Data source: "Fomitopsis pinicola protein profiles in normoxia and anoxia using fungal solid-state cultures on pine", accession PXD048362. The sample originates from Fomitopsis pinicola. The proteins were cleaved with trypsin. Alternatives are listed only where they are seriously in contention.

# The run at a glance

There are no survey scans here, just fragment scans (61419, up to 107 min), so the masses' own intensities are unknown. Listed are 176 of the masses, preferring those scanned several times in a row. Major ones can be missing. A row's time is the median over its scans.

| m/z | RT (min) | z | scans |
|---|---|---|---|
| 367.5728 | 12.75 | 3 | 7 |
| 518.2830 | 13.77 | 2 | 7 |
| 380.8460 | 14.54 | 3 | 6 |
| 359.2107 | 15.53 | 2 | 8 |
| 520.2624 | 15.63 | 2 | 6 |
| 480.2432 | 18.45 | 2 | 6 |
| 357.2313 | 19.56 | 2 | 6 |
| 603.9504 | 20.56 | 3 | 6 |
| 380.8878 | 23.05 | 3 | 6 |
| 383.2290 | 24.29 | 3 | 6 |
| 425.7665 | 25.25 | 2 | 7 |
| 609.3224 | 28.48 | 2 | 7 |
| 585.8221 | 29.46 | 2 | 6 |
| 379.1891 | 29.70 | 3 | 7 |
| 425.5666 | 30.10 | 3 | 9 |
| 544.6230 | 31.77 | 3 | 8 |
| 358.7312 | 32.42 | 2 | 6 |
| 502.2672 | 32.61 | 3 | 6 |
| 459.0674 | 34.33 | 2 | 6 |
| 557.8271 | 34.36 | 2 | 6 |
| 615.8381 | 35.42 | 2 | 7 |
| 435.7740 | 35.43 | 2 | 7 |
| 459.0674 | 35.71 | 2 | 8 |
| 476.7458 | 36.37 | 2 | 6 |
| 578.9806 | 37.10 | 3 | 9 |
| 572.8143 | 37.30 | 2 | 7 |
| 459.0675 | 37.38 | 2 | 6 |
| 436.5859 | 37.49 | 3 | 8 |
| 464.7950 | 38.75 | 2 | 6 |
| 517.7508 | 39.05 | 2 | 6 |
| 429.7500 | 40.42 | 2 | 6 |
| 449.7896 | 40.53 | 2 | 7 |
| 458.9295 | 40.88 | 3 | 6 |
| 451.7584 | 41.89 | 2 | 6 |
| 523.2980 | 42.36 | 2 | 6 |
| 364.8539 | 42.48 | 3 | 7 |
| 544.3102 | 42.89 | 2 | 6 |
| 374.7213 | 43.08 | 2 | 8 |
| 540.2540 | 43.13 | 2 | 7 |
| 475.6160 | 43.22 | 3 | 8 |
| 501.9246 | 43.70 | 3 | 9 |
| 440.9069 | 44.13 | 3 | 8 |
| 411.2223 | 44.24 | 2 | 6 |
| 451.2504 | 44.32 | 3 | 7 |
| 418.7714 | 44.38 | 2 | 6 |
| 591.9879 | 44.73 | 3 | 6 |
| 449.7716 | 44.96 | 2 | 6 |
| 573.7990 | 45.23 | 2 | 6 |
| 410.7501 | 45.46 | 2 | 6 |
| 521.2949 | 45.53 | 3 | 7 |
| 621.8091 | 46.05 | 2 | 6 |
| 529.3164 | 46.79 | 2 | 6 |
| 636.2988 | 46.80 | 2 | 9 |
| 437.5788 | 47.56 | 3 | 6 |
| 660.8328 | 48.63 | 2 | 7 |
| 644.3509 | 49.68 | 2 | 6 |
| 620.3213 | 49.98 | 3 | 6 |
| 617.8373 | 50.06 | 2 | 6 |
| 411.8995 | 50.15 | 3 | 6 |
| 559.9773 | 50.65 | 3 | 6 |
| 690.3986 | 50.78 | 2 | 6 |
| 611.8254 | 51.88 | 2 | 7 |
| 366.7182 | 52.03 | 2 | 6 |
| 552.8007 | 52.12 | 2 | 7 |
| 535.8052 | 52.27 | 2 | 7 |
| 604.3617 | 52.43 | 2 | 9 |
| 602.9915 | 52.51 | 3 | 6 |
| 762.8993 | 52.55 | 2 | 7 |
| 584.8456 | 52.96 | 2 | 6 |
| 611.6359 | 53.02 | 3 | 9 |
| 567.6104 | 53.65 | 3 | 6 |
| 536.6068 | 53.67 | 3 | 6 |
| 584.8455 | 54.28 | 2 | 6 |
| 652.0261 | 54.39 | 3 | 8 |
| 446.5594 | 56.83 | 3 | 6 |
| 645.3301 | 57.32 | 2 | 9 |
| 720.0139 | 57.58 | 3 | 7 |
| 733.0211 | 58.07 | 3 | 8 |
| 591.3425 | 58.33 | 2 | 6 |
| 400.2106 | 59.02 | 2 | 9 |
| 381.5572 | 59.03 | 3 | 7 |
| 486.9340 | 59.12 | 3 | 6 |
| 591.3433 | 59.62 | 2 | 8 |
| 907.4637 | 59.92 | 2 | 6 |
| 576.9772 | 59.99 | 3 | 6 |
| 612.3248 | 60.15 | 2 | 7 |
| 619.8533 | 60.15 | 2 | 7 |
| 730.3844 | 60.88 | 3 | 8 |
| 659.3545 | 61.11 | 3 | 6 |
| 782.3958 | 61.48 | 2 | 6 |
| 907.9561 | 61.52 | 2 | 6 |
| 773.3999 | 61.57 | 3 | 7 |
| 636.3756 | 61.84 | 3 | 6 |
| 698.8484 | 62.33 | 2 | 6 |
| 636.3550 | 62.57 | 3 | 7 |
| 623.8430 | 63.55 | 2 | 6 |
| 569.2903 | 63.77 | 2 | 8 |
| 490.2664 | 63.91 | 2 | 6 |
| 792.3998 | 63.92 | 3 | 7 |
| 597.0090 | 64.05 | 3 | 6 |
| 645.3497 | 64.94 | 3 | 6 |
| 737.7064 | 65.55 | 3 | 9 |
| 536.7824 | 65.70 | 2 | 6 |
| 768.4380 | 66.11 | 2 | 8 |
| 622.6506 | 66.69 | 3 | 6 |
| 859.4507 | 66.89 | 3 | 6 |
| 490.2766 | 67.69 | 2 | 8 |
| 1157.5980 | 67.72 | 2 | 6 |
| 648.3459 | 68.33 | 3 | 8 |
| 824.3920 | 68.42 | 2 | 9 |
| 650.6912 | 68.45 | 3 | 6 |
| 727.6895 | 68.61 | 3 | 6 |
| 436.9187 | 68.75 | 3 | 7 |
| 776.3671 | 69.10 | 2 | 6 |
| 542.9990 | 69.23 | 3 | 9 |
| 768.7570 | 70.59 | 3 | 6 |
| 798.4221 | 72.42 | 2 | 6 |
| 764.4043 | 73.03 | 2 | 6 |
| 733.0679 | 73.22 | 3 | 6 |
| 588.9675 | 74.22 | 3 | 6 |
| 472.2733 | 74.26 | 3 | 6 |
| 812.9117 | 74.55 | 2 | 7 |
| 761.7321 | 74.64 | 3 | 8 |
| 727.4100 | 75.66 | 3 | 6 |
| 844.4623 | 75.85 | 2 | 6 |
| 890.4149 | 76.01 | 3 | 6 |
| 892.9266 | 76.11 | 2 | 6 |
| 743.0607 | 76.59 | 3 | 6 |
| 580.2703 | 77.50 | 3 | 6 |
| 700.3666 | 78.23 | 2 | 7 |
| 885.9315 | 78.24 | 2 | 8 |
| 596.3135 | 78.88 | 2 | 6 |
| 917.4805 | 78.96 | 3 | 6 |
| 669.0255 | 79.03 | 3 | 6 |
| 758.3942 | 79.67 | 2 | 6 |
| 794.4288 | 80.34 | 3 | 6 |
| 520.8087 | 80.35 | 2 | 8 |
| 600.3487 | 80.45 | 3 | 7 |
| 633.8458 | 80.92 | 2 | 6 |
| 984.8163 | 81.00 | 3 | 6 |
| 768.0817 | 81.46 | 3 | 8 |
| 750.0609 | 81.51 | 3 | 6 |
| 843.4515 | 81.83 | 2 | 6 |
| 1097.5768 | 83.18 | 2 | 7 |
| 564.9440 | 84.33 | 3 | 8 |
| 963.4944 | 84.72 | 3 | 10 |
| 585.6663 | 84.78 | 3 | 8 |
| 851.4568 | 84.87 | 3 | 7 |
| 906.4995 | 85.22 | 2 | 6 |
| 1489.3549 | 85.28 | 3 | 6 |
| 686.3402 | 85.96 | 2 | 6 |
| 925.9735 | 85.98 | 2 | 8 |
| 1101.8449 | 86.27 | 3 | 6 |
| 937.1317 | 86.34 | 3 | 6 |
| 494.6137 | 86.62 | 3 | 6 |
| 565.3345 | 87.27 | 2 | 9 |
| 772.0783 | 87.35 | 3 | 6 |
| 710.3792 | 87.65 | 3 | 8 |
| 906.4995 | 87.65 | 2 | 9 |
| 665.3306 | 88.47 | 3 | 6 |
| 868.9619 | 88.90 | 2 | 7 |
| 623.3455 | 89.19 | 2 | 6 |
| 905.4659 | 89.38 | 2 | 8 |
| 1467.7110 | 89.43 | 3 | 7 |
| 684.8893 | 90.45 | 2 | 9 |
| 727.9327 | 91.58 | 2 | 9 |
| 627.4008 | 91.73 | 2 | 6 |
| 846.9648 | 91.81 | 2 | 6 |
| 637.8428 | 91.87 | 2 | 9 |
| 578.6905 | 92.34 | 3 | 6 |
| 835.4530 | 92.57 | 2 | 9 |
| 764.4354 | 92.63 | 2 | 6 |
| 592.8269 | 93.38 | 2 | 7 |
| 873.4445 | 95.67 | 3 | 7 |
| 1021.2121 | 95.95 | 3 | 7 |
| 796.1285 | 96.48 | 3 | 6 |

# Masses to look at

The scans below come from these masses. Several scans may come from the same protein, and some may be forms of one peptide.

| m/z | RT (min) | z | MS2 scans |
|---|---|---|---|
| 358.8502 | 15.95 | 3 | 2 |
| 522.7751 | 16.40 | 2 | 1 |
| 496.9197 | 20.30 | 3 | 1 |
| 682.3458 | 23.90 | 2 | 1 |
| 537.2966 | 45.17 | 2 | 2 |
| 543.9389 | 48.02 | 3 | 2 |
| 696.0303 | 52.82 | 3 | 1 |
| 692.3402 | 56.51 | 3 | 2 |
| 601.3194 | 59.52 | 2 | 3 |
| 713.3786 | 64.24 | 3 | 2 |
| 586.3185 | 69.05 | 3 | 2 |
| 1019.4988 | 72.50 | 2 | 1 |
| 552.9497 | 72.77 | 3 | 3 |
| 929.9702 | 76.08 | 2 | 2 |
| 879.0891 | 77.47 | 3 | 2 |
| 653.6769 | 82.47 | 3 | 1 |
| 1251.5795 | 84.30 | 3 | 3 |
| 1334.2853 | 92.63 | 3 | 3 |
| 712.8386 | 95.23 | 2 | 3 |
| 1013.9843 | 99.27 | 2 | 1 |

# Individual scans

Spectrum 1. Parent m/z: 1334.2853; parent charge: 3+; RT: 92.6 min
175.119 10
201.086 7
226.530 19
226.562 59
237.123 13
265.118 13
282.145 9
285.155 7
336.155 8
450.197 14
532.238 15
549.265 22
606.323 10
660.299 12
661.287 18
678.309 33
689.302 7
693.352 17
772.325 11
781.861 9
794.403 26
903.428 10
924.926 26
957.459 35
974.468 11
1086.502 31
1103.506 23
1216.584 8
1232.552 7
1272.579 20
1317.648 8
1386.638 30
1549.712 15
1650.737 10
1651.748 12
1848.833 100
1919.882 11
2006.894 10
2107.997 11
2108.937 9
First choice: TYANVEPTSGASGMTLAEITSAPTTYNWEYTSSSSGLR 0.99
Assignments:
| m/z | ion |
|---|---|
| 175.119 | y1 |
| 201.086 | int. AE |
| 237.123 | a2 |
| 265.118 | b2 |
| 285.155 | int. ANV |
| 336.155 | b3 |
| 450.197 | b4 |
| 532.238 | b5-NH3 |
| 549.265 | b5 |
| 606.323 | y6 |
| 660.299 | b6-H2O |
| 661.287 | b6-NH3 |
| 678.309 | b6 |
| 693.352 | y7 |
| 794.403 | y8 |
| 924.926 | y16^2 |
| 957.459 | y9 |
| 1086.502 | y10 |
| 1272.579 | y11 |
| 1386.638 | y12 |
| 1549.712 | y13 |
| 1650.737 | y14 |
| 1651.748 | b17 |
| 1848.833 | y16 |
| 1919.882 | y17 |
| 2006.894 | y18 |
| 2107.997 | y19 |

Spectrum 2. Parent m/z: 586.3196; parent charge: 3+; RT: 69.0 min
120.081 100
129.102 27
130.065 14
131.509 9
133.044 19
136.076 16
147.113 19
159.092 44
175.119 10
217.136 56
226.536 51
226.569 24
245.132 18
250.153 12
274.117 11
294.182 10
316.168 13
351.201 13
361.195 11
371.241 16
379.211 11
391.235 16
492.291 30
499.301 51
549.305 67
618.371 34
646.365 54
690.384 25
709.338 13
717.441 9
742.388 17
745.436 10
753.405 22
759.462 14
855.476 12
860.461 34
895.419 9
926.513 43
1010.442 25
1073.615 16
First choice: HIQIFNLSNPTTPFK 0.99
Assignments:
| m/z | ion |
|---|---|
| 120.081 | F immonium |
| 129.102 | y1-H2O |
| 147.113 | y1 |
| 294.182 | y2 |
| 361.195 | b3-H2O |
| 379.211 | b3 |
| 391.235 | y3 |
| 492.291 | b4 |
| 690.384 | y6 |
| 753.405 | b6 |
Another precursor seems to contribute: RTIQFVDWC[Carbamidomethyl]PTGFK (3+, m/z 585.63): y3 351.201, b3 371.241, b4 499.301, y5 549.305, b5 646.365, y6 709.338, b6 745.436, b7 860.461, y7 895.419, y8 1010.442

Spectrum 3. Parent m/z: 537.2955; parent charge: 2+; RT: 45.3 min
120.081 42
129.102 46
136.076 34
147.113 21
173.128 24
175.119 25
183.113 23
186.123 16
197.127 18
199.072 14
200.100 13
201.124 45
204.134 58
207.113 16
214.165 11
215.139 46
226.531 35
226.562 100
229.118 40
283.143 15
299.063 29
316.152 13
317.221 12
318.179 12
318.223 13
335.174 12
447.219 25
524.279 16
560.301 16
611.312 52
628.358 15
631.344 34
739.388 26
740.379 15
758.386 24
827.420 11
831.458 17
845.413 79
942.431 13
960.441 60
First choice: TLEGILENGK 0.99
Assignments:
| m/z | ion |
|---|---|
| 129.102 | y1-H2O |
| 147.113 | y1 |
| 186.123 | y2-H2O |
| 197.127 | b2-H2O |
| 204.134 | y2 |
| 215.139 | b2 |
| 318.179 | y3 |
| 447.219 | y4 |
| 560.301 | y5 |
Another precursor seems to contribute: LDSFSSVYR (2+, m/z 537.27): y1 175.119, b2 229.118, b3 316.152, y4 524.279, y5 611.312, y6 758.386, y7 845.413, y8 960.441

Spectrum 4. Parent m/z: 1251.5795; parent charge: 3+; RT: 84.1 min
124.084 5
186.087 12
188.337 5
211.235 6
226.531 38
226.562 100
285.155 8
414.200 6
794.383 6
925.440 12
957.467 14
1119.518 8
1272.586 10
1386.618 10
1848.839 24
Relative to scan 1, this peptide measures about 248.12 Da lighter. The peaks in common include scan 1's y9, y11, y12 and y16.
First choice: ANVEPTSGASGM[Oxidation]TLAEITSAPTTYNWEYTSSSSGLR 0.60; else something else 0.40
Assignments:
| m/z | ion |
|---|---|
| 186.087 | b2 |
| 285.155 | b3 |
| 414.200 | b4 |
| 957.467 | y9 |
| 1272.586 | y11 |
| 1386.618 | y12 |
| 1848.839 | y16 |

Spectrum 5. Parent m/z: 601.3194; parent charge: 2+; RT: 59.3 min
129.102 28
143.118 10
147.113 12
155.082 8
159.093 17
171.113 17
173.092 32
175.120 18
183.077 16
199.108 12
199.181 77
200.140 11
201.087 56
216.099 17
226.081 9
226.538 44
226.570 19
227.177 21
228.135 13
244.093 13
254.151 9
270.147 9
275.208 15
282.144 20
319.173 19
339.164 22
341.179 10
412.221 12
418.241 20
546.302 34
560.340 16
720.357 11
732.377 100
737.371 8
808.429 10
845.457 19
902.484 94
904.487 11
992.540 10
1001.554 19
First choice: EAVGLWQVGSR 0.99
Assignments:
| m/z | ion |
|---|---|
| 143.118 | int. AV-CO |
| 159.093 | W immonium |
| 171.113 | int. AV |
| 173.092 | a2 |
| 175.120 | y1 |
| 183.077 | b2-H2O |
| 200.140 | int. QV-CO |
| 201.087 | b2 |
| 228.135 | int. QV |
| 282.144 | b3-H2O |
| 319.173 | y3 |
| 339.164 | b4-H2O |
| 418.241 | y4 |
| 546.302 | y5 |
| 732.377 | y6 |
| 845.457 | y7 |
| 902.484 | y8 |
| 1001.554 | y9 |

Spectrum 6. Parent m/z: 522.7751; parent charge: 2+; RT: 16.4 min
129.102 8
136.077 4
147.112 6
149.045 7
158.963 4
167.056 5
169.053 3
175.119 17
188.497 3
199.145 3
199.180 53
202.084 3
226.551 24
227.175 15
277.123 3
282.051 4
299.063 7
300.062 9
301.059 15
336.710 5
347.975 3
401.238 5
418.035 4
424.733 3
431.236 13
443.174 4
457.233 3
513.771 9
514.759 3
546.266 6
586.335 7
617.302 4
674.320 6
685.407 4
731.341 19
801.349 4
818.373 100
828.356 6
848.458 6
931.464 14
First choice: ILSGGADNAAR 0.99
Assignments:
| m/z | ion |
|---|---|
| 175.119 | y1 |
| 199.180 | a2 |
| 202.084 | int. SGG |
| 227.175 | b2 |
| 431.236 | y4 |
| 457.233 | y10-H2O^2 |
| 513.771 | parent-H2O^2 |
| 546.266 | y5 |
| 617.302 | y6 |
| 674.320 | y7 |
| 731.341 | y8 |
| 801.349 | y9-NH3 |
| 818.373 | y9 |
| 931.464 | y10 |

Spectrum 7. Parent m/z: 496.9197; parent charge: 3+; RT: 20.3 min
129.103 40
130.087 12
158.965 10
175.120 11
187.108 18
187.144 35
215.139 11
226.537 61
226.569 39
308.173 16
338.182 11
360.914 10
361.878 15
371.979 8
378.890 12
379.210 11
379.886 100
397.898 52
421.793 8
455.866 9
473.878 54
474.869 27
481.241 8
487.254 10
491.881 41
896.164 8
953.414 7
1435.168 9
First choice: TLAGANPDAKPDYR 0.90
Assignments:
| m/z | ion |
|---|---|
| 175.120 | y1 |
| 187.144 | a2 |
| 215.139 | b2 |
| 338.182 | y2 |
| 481.241 | y8^2 |

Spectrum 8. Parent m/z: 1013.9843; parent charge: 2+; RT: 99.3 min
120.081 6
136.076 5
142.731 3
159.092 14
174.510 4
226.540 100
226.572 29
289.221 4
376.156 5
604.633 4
First choice: YGTSSLSEELVETIAAWGN 0.60; else something else 0.40
Assignments:
| m/z | ion |
|---|---|
| 136.076 | Y immonium |
| 159.092 | W immonium |
| 376.156 | y3 |

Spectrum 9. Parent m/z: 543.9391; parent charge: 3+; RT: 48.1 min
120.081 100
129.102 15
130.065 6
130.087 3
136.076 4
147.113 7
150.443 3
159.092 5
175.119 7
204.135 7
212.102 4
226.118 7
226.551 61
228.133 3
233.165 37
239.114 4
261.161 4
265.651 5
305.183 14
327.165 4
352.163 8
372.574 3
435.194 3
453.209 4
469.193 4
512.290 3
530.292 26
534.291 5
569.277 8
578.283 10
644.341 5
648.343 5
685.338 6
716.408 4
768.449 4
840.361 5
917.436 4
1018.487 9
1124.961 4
First choice: FIDVHTSWNPQTGK 0.99
Assignments:
| m/z | ion |
|---|---|
| 120.081 | F immonium |
| 129.102 | y1-H2O |
| 130.087 | y1-NH3 |
| 147.113 | y1 |
| 159.092 | W immonium |
| 204.135 | y2 |
| 212.102 | int. NP |
| 226.118 | int. PQ |
| 233.165 | a2 |
| 239.114 | int. HT |
| 261.161 | b2 |
| 265.651 | y5^2 |
| 305.183 | y3 |
| 327.165 | int. PQT |
| 352.163 | int. DVH |
| 453.209 | int. DVHT |
| 512.290 | y5-H2O |
| 530.292 | y5 |
| 569.277 | y10-H2O^2 |
| 578.283 | y10^2 |
| 644.341 | y6 |

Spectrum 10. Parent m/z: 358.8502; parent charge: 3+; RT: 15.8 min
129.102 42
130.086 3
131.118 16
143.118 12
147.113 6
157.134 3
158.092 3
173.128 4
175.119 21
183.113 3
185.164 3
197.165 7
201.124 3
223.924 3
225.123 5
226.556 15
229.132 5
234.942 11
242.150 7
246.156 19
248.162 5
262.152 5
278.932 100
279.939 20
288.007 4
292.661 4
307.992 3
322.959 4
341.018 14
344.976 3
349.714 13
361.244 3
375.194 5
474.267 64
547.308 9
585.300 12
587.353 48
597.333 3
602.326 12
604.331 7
First choice: none found

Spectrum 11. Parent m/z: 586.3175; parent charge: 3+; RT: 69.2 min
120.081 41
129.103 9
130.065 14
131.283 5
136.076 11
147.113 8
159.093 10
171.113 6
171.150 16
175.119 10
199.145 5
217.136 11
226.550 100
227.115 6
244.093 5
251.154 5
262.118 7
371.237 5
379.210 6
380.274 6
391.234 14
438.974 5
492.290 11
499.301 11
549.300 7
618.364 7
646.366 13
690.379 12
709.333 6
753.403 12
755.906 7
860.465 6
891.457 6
Same precursor as scan 2 and at about the same time. Shared peaks include that scan's b3, b4, b6, y1, y3 and y6.
First choice: HIQIFNLSNPTTPFK 0.99
Assignments:
| m/z | ion |
|---|---|
| 120.081 | F immonium |
| 129.103 | y1-H2O |
| 147.113 | y1 |
| 251.154 | b2 |
| 379.210 | b3 |
| 391.234 | y3 |
| 492.290 | b4 |
| 690.379 | y6 |
| 753.403 | b6 |
| 891.457 | y8 |
Another precursor seems to contribute: RTIQFVDWC[Carbamidomethyl]PTGFK (3+, m/z 585.63): b3 371.237, b4 499.301, y5 549.300, b5 646.366, y6 709.333, b7 860.465

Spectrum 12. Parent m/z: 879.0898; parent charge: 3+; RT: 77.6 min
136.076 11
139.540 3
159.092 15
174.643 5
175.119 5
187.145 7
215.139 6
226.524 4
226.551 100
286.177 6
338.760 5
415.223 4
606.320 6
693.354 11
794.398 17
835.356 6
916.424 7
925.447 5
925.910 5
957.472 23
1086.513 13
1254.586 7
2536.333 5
Compared with scan 1, this peptide measures about 1365.59 Da lighter. Shared peaks include scan 1's y1, y6, y7, y8, y9 and y10.
First choice: TLAEITSAPTTYNWEYTSSSSGLR 0.90
Assignments:
| m/z | ion |
|---|---|
| 136.076 | Y immonium |
| 159.092 | W immonium |
| 175.119 | y1 |
| 187.145 | a2 |
| 215.139 | b2 |
| 286.177 | b3 |
| 415.223 | b4 |
| 606.320 | y6 |
| 693.354 | y7 |
| 794.398 | y8 |
| 916.424 | y16-NH3^2 |
| 957.472 | y9 |
| 1086.513 | y10 |
| 1254.586 | y11-H2O |

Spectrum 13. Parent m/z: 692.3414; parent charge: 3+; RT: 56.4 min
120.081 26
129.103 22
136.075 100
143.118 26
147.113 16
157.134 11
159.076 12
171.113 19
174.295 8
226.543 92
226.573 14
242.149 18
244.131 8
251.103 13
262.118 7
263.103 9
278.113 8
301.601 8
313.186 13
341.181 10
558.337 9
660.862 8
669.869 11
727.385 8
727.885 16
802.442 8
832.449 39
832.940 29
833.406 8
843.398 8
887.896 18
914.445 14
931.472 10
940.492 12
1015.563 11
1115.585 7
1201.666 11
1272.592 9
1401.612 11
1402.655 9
First choice: VAIQYVEDKDASNNFSFK 0.90
Assignments:
| m/z | ion |
|---|---|
| 120.081 | F immonium |
| 129.103 | y1-H2O |
| 136.075 | Y immonium |
| 143.118 | a2 |
| 147.113 | y1 |
| 171.113 | b2 |
| 313.186 | int. AIQ |
| 843.398 | y7 |
| 887.896 | y15-NH3^2 |
| 914.445 | y8 |
| 1272.592 | y11 |
| 1401.612 | y12 |

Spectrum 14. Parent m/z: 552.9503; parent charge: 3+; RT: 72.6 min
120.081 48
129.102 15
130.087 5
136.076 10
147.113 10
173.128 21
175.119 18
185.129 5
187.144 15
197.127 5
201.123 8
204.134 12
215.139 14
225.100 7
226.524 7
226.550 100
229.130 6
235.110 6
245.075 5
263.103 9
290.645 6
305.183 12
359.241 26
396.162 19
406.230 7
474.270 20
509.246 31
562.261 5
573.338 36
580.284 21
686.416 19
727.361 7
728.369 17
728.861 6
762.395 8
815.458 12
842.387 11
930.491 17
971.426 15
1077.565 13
First choice: HSGNIAFDEIVDIAR 0.99
Assignments:
| m/z | ion |
|---|---|
| 120.081 | F immonium |
| 175.119 | y1 |
| 185.129 | int. IA |
| 225.100 | b2 |
| 229.130 | y2-NH3 |
| 235.110 | int. FD-CO |
| 263.103 | int. FD |
| 290.645 | b6^2 |
| 359.241 | y3 |
| 396.162 | b4 |
| 474.270 | y4 |
| 509.246 | b5 |
| 573.338 | y5 |
| 580.284 | b6 |
| 686.416 | y6 |
| 727.361 | b7 |
| 815.458 | y7 |
| 842.387 | b8 |
| 930.491 | y8 |
| 971.426 | b9 |
| 1077.565 | y9 |

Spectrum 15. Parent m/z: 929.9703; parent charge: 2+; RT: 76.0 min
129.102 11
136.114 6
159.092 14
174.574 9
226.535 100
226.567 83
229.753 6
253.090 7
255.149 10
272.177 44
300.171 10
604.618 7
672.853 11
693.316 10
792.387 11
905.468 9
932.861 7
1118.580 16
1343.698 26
First choice: WIESPQGGVLVTGSWDK 0.90
Assignments:
| m/z | ion |
|---|---|
| 129.102 | y1-H2O |
| 159.092 | W immonium |
| 272.177 | a2 |
| 300.171 | b2 |
| 693.316 | y6 |
| 792.387 | y7 |
| 905.468 | y8 |
| 1118.580 | y11 |
| 1343.698 | y13 |

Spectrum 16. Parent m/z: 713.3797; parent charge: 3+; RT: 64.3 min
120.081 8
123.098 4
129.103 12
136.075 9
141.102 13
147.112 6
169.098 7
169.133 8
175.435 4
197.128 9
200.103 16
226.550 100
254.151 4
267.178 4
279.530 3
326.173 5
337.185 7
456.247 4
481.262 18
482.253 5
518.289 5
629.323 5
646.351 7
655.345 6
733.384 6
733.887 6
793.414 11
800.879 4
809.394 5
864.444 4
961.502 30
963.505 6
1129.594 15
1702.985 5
First choice: AQVDAGLPVGTPAPAFQQGSVK 0.90
Assignments:
| m/z | ion |
|---|---|
| 120.081 | F immonium |
| 129.103 | y1-H2O |
| 147.112 | y1 |
| 200.103 | b2 |
| 254.151 | int. PVG |
| 337.185 | int. PAPA |
| 481.262 | y9^2 |
| 518.289 | y5 |
| 629.323 | y6-NH3 |
| 646.351 | y6 |
| 655.345 | b7 |
| 733.384 | y15-H2O^2 |
| 733.887 | y15-NH3^2 |
| 793.414 | y7 |
| 864.444 | y8 |
| 961.502 | y9 |
| 1129.594 | y11 |

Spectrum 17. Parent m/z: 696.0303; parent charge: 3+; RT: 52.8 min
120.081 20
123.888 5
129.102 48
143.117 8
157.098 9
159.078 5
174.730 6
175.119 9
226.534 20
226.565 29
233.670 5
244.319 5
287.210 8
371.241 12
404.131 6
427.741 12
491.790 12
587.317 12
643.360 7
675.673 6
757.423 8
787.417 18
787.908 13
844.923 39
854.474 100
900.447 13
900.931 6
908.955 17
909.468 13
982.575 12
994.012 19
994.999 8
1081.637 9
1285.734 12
First choice: VGLQDC[Carbamidomethyl]QGFVKPGISEPVR 0.99
Assignments:
| m/z | ion |
|---|---|
| 120.081 | F immonium |
| 129.102 | a2 |
| 157.098 | b2 |
| 175.119 | y1 |
| 371.241 | y3 |
| 427.741 | y8^2 |
| 491.790 | y9^2 |
| 587.317 | y5 |
| 643.360 | y12^2 |
| 757.423 | y7 |
| 787.417 | y14^2 |
| 844.923 | y15^2 |
| 854.474 | y8 |
| 900.447 | y16-NH3^2 |
| 908.955 | y16^2 |
| 982.575 | y9 |
| 994.012 | y18^2 |
| 1081.637 | y10 |
| 1285.734 | y12 |

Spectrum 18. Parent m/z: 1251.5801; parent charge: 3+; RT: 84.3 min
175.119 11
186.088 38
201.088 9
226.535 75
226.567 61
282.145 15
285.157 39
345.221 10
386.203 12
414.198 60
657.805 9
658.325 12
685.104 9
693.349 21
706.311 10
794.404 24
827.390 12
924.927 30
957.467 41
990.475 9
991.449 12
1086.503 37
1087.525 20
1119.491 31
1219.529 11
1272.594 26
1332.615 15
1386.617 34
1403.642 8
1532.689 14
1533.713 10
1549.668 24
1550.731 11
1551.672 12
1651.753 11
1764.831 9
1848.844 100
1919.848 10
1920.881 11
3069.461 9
Relative to scan 1, the neutral mass is about 248.12 Da lighter. Recurring here: scan 1's y8, y9, y10, y11, y12, y16, y16^2 and y17. Moved by the same mass: scan 1's b17 to 1403.642 (b15 here).
First choice: ANVEPTSGASGM[Oxidation]TLAEITSAPTTYNWEYTSSSSGLR 0.99
Assignments:
| m/z | ion |
|---|---|
| 175.119 | y1 |
| 186.088 | b2 |
| 201.088 | int. AE |
| 285.157 | b3 |
| 345.221 | y3 |
| 386.203 | a4 |
| 414.198 | b4 |
| 693.349 | y7 |
| 794.404 | y8 |
| 827.390 | b9 |
| 924.927 | y16^2 |
| 957.467 | y9 |
| 1086.503 | y10 |
| 1219.529 | b13 |
| 1272.594 | y11 |
| 1332.615 | b14 |
| 1386.617 | y12 |
| 1403.642 | b15 |
| 1532.689 | b16 |
| 1549.668 | y13 |
| 1848.844 | y16 |
| 1919.848 | y17 |

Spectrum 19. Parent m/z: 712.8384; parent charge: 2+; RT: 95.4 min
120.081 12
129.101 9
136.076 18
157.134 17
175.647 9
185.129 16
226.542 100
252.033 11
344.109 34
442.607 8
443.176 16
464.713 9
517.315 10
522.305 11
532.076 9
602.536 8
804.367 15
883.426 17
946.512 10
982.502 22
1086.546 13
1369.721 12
First choice: [Acetyl]-ADDVVFTWTSGGK 0.90
Assignments:
| m/z | ion |
|---|---|
| 120.081 | F immonium |
| 129.101 | y1-H2O |
| 344.109 | b3 |
| 443.176 | b4 |
| 883.426 | y8 |
| 982.502 | y9 |

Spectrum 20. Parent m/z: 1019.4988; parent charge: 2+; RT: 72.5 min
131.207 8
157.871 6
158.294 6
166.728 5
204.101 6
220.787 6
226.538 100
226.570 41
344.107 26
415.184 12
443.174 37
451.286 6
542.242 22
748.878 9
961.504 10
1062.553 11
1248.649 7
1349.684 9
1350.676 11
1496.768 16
Compared with scan 19, the neutral mass is about 613.32 Da heavier. Shared peaks include that scan's b3 and b4. Shifted by that mass: that scan's y8 to 1496.768 (y13 here).
First choice: [Acetyl]-ADDVVFTWTSGGKQQTQK 0.90
Assignments:
| m/z | ion |
|---|---|
| 344.107 | b3 |
| 415.184 | a4 |
| 443.174 | b4 |
| 542.242 | b5 |
| 748.878 | y13^2 |
| 961.504 | y9 |
| 1062.553 | y10 |
| 1248.649 | y11 |
| 1349.684 | y12 |
| 1350.676 | y12 13C |
| 1496.768 | y13 |

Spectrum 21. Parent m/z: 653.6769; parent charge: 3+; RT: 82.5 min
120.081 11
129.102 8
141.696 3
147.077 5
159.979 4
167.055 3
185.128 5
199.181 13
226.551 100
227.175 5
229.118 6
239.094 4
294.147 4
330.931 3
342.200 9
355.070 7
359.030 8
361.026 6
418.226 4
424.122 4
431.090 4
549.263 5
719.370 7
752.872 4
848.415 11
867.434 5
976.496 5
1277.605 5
First choice: ILDLINDWKEGIASESR 0.99
Assignments:
| m/z | ion |
|---|---|
| 199.181 | a2 |
| 227.175 | b2 |
| 342.200 | b3 |
| 549.263 | y5 |
| 719.370 | y7 |
| 752.872 | y13^2 |
| 848.415 | y8 |
| 976.496 | y9 |
| 1277.605 | y11 |

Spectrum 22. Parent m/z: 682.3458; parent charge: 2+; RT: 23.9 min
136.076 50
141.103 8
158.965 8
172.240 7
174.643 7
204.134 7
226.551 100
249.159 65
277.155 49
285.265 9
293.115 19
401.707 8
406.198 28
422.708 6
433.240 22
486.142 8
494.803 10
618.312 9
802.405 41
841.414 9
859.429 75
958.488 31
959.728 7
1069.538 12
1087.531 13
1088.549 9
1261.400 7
First choice: IYEVGPSGQTQGK 0.99
Assignments:
| m/z | ion |
|---|---|
| 136.076 | Y immonium |
| 204.134 | y2 |
| 249.159 | a2 |
| 277.155 | b2 |
| 293.115 | int. YE |
| 401.707 | y8^2 |
| 406.198 | b3 |
| 433.240 | y4 |
| 618.312 | y6 |
| 802.405 | y8 |
| 841.414 | y9-H2O |
| 859.429 | y9 |
| 958.488 | y10 |
| 1069.538 | y11-H2O |
| 1087.531 | y11 |

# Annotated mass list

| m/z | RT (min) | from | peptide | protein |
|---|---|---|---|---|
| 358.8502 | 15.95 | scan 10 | unassigned | - |
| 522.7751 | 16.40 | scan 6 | ILSGGADNAAR | Poly+ RNA export protein (S8FJY3) |
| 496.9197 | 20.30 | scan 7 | TLAGANPDAKPDYR | VHS domain-containing protein (S8E0F9) |
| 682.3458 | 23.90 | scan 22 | IYEVGPSGQTQGK | Poly+ RNA export protein (S8FJY3) |
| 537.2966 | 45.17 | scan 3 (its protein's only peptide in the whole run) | TLEGILENGK | Elongation factor 3 (S8DYU9) (rests on one peptide) |
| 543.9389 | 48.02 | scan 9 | FIDVHTSWNPQTGK | Uncharacterized protein (S8DQJ9) |
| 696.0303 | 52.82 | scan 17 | VGLQDC[Carbamidomethyl]QGFVKPGISEPVR | Uncharacterized protein (S8DQJ9) |
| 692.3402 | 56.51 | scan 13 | VAIQYVEDKDASNNFSFK | Poly+ RNA export protein (S8FJY3) |
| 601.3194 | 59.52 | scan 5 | EAVGLWQVGSR | Uncharacterized protein (S8DQJ9) |
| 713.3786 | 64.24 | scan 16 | AQVDAGLPVGTPAPAFQQGSVK | Uncharacterized protein (S8DQJ9) |
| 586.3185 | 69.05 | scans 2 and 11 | HIQIFNLSNPTTPFK | Poly+ RNA export protein (S8FJY3) |
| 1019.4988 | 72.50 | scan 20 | [Acetyl]-ADDVVFTWTSGGKQQTQK | Uncharacterized protein (S8DQJ9) |
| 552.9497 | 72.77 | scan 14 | HSGNIAFDEIVDIAR | 60S ribosomal protein L12 (A0A165RLF8) |
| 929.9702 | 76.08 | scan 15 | WIESPQGGVLVTGSWDK | Poly+ RNA export protein (S8FJY3) |
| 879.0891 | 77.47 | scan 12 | TLAEITSAPTTYNWEYTSSSSGLR | Glycoside hydrolase family 12 protein (S8DMD1) |
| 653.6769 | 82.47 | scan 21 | ILDLINDWKEGIASESR | VHS domain-containing protein (S8E0F9) |
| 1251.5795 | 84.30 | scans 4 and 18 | ANVEPTSGASGM[Oxidation]TLAEITSAPTTYNWEYTSSSSGLR | Glycoside hydrolase family 12 protein (S8DMD1) |
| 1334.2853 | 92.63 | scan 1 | TYANVEPTSGASGMTLAEITSAPTTYNWEYTSSSSGLR | Glycoside hydrolase family 12 protein (S8DMD1) |
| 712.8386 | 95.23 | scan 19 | [Acetyl]-ADDVVFTWTSGGK | Uncharacterized protein (S8DQJ9) |
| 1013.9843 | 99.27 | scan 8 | YGTSSLSEELVETIAAWGN (uncertain) | Uncharacterized protein (S8DQJ9), if the peptide is right |

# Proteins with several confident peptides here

- Scans 1, 12 and 18: 3 peptides of Glycoside hydrolase family 12 protein (FOMPIDRAFT_117399, S8DMD1, Fomitopsis schrenkii). These scans cover residues 79-116 of its 244 residues. Scan 4 may belong here too.
- Scans 2, 6, 11, 13, 15 and 22: 5 peptides of Poly+ RNA export protein (FOMPIDRAFT_158690, S8FJY3, Fomitopsis schrenkii). These scans cover residues 55-67, 88-98, 122-138, 178-192 and 223-240 of its 353 residues.
- Scans 5, 9, 16, 17, 19 and 20: 6 peptides of Uncharacterized protein (FOMPIDRAFT_1062930, S8DQJ9, Fomitopsis schrenkii). These scans cover residues 2-19, 30-40, 61-82 and 142-174 of its 193 residues. Scan 8 may belong here too.
- Scans 7 and 21: 2 peptides of VHS domain-containing protein (FOMPIDRAFT_1165733, S8E0F9, Fomitopsis schrenkii). These scans cover residues 118-134 and 210-223 of its 553 residues.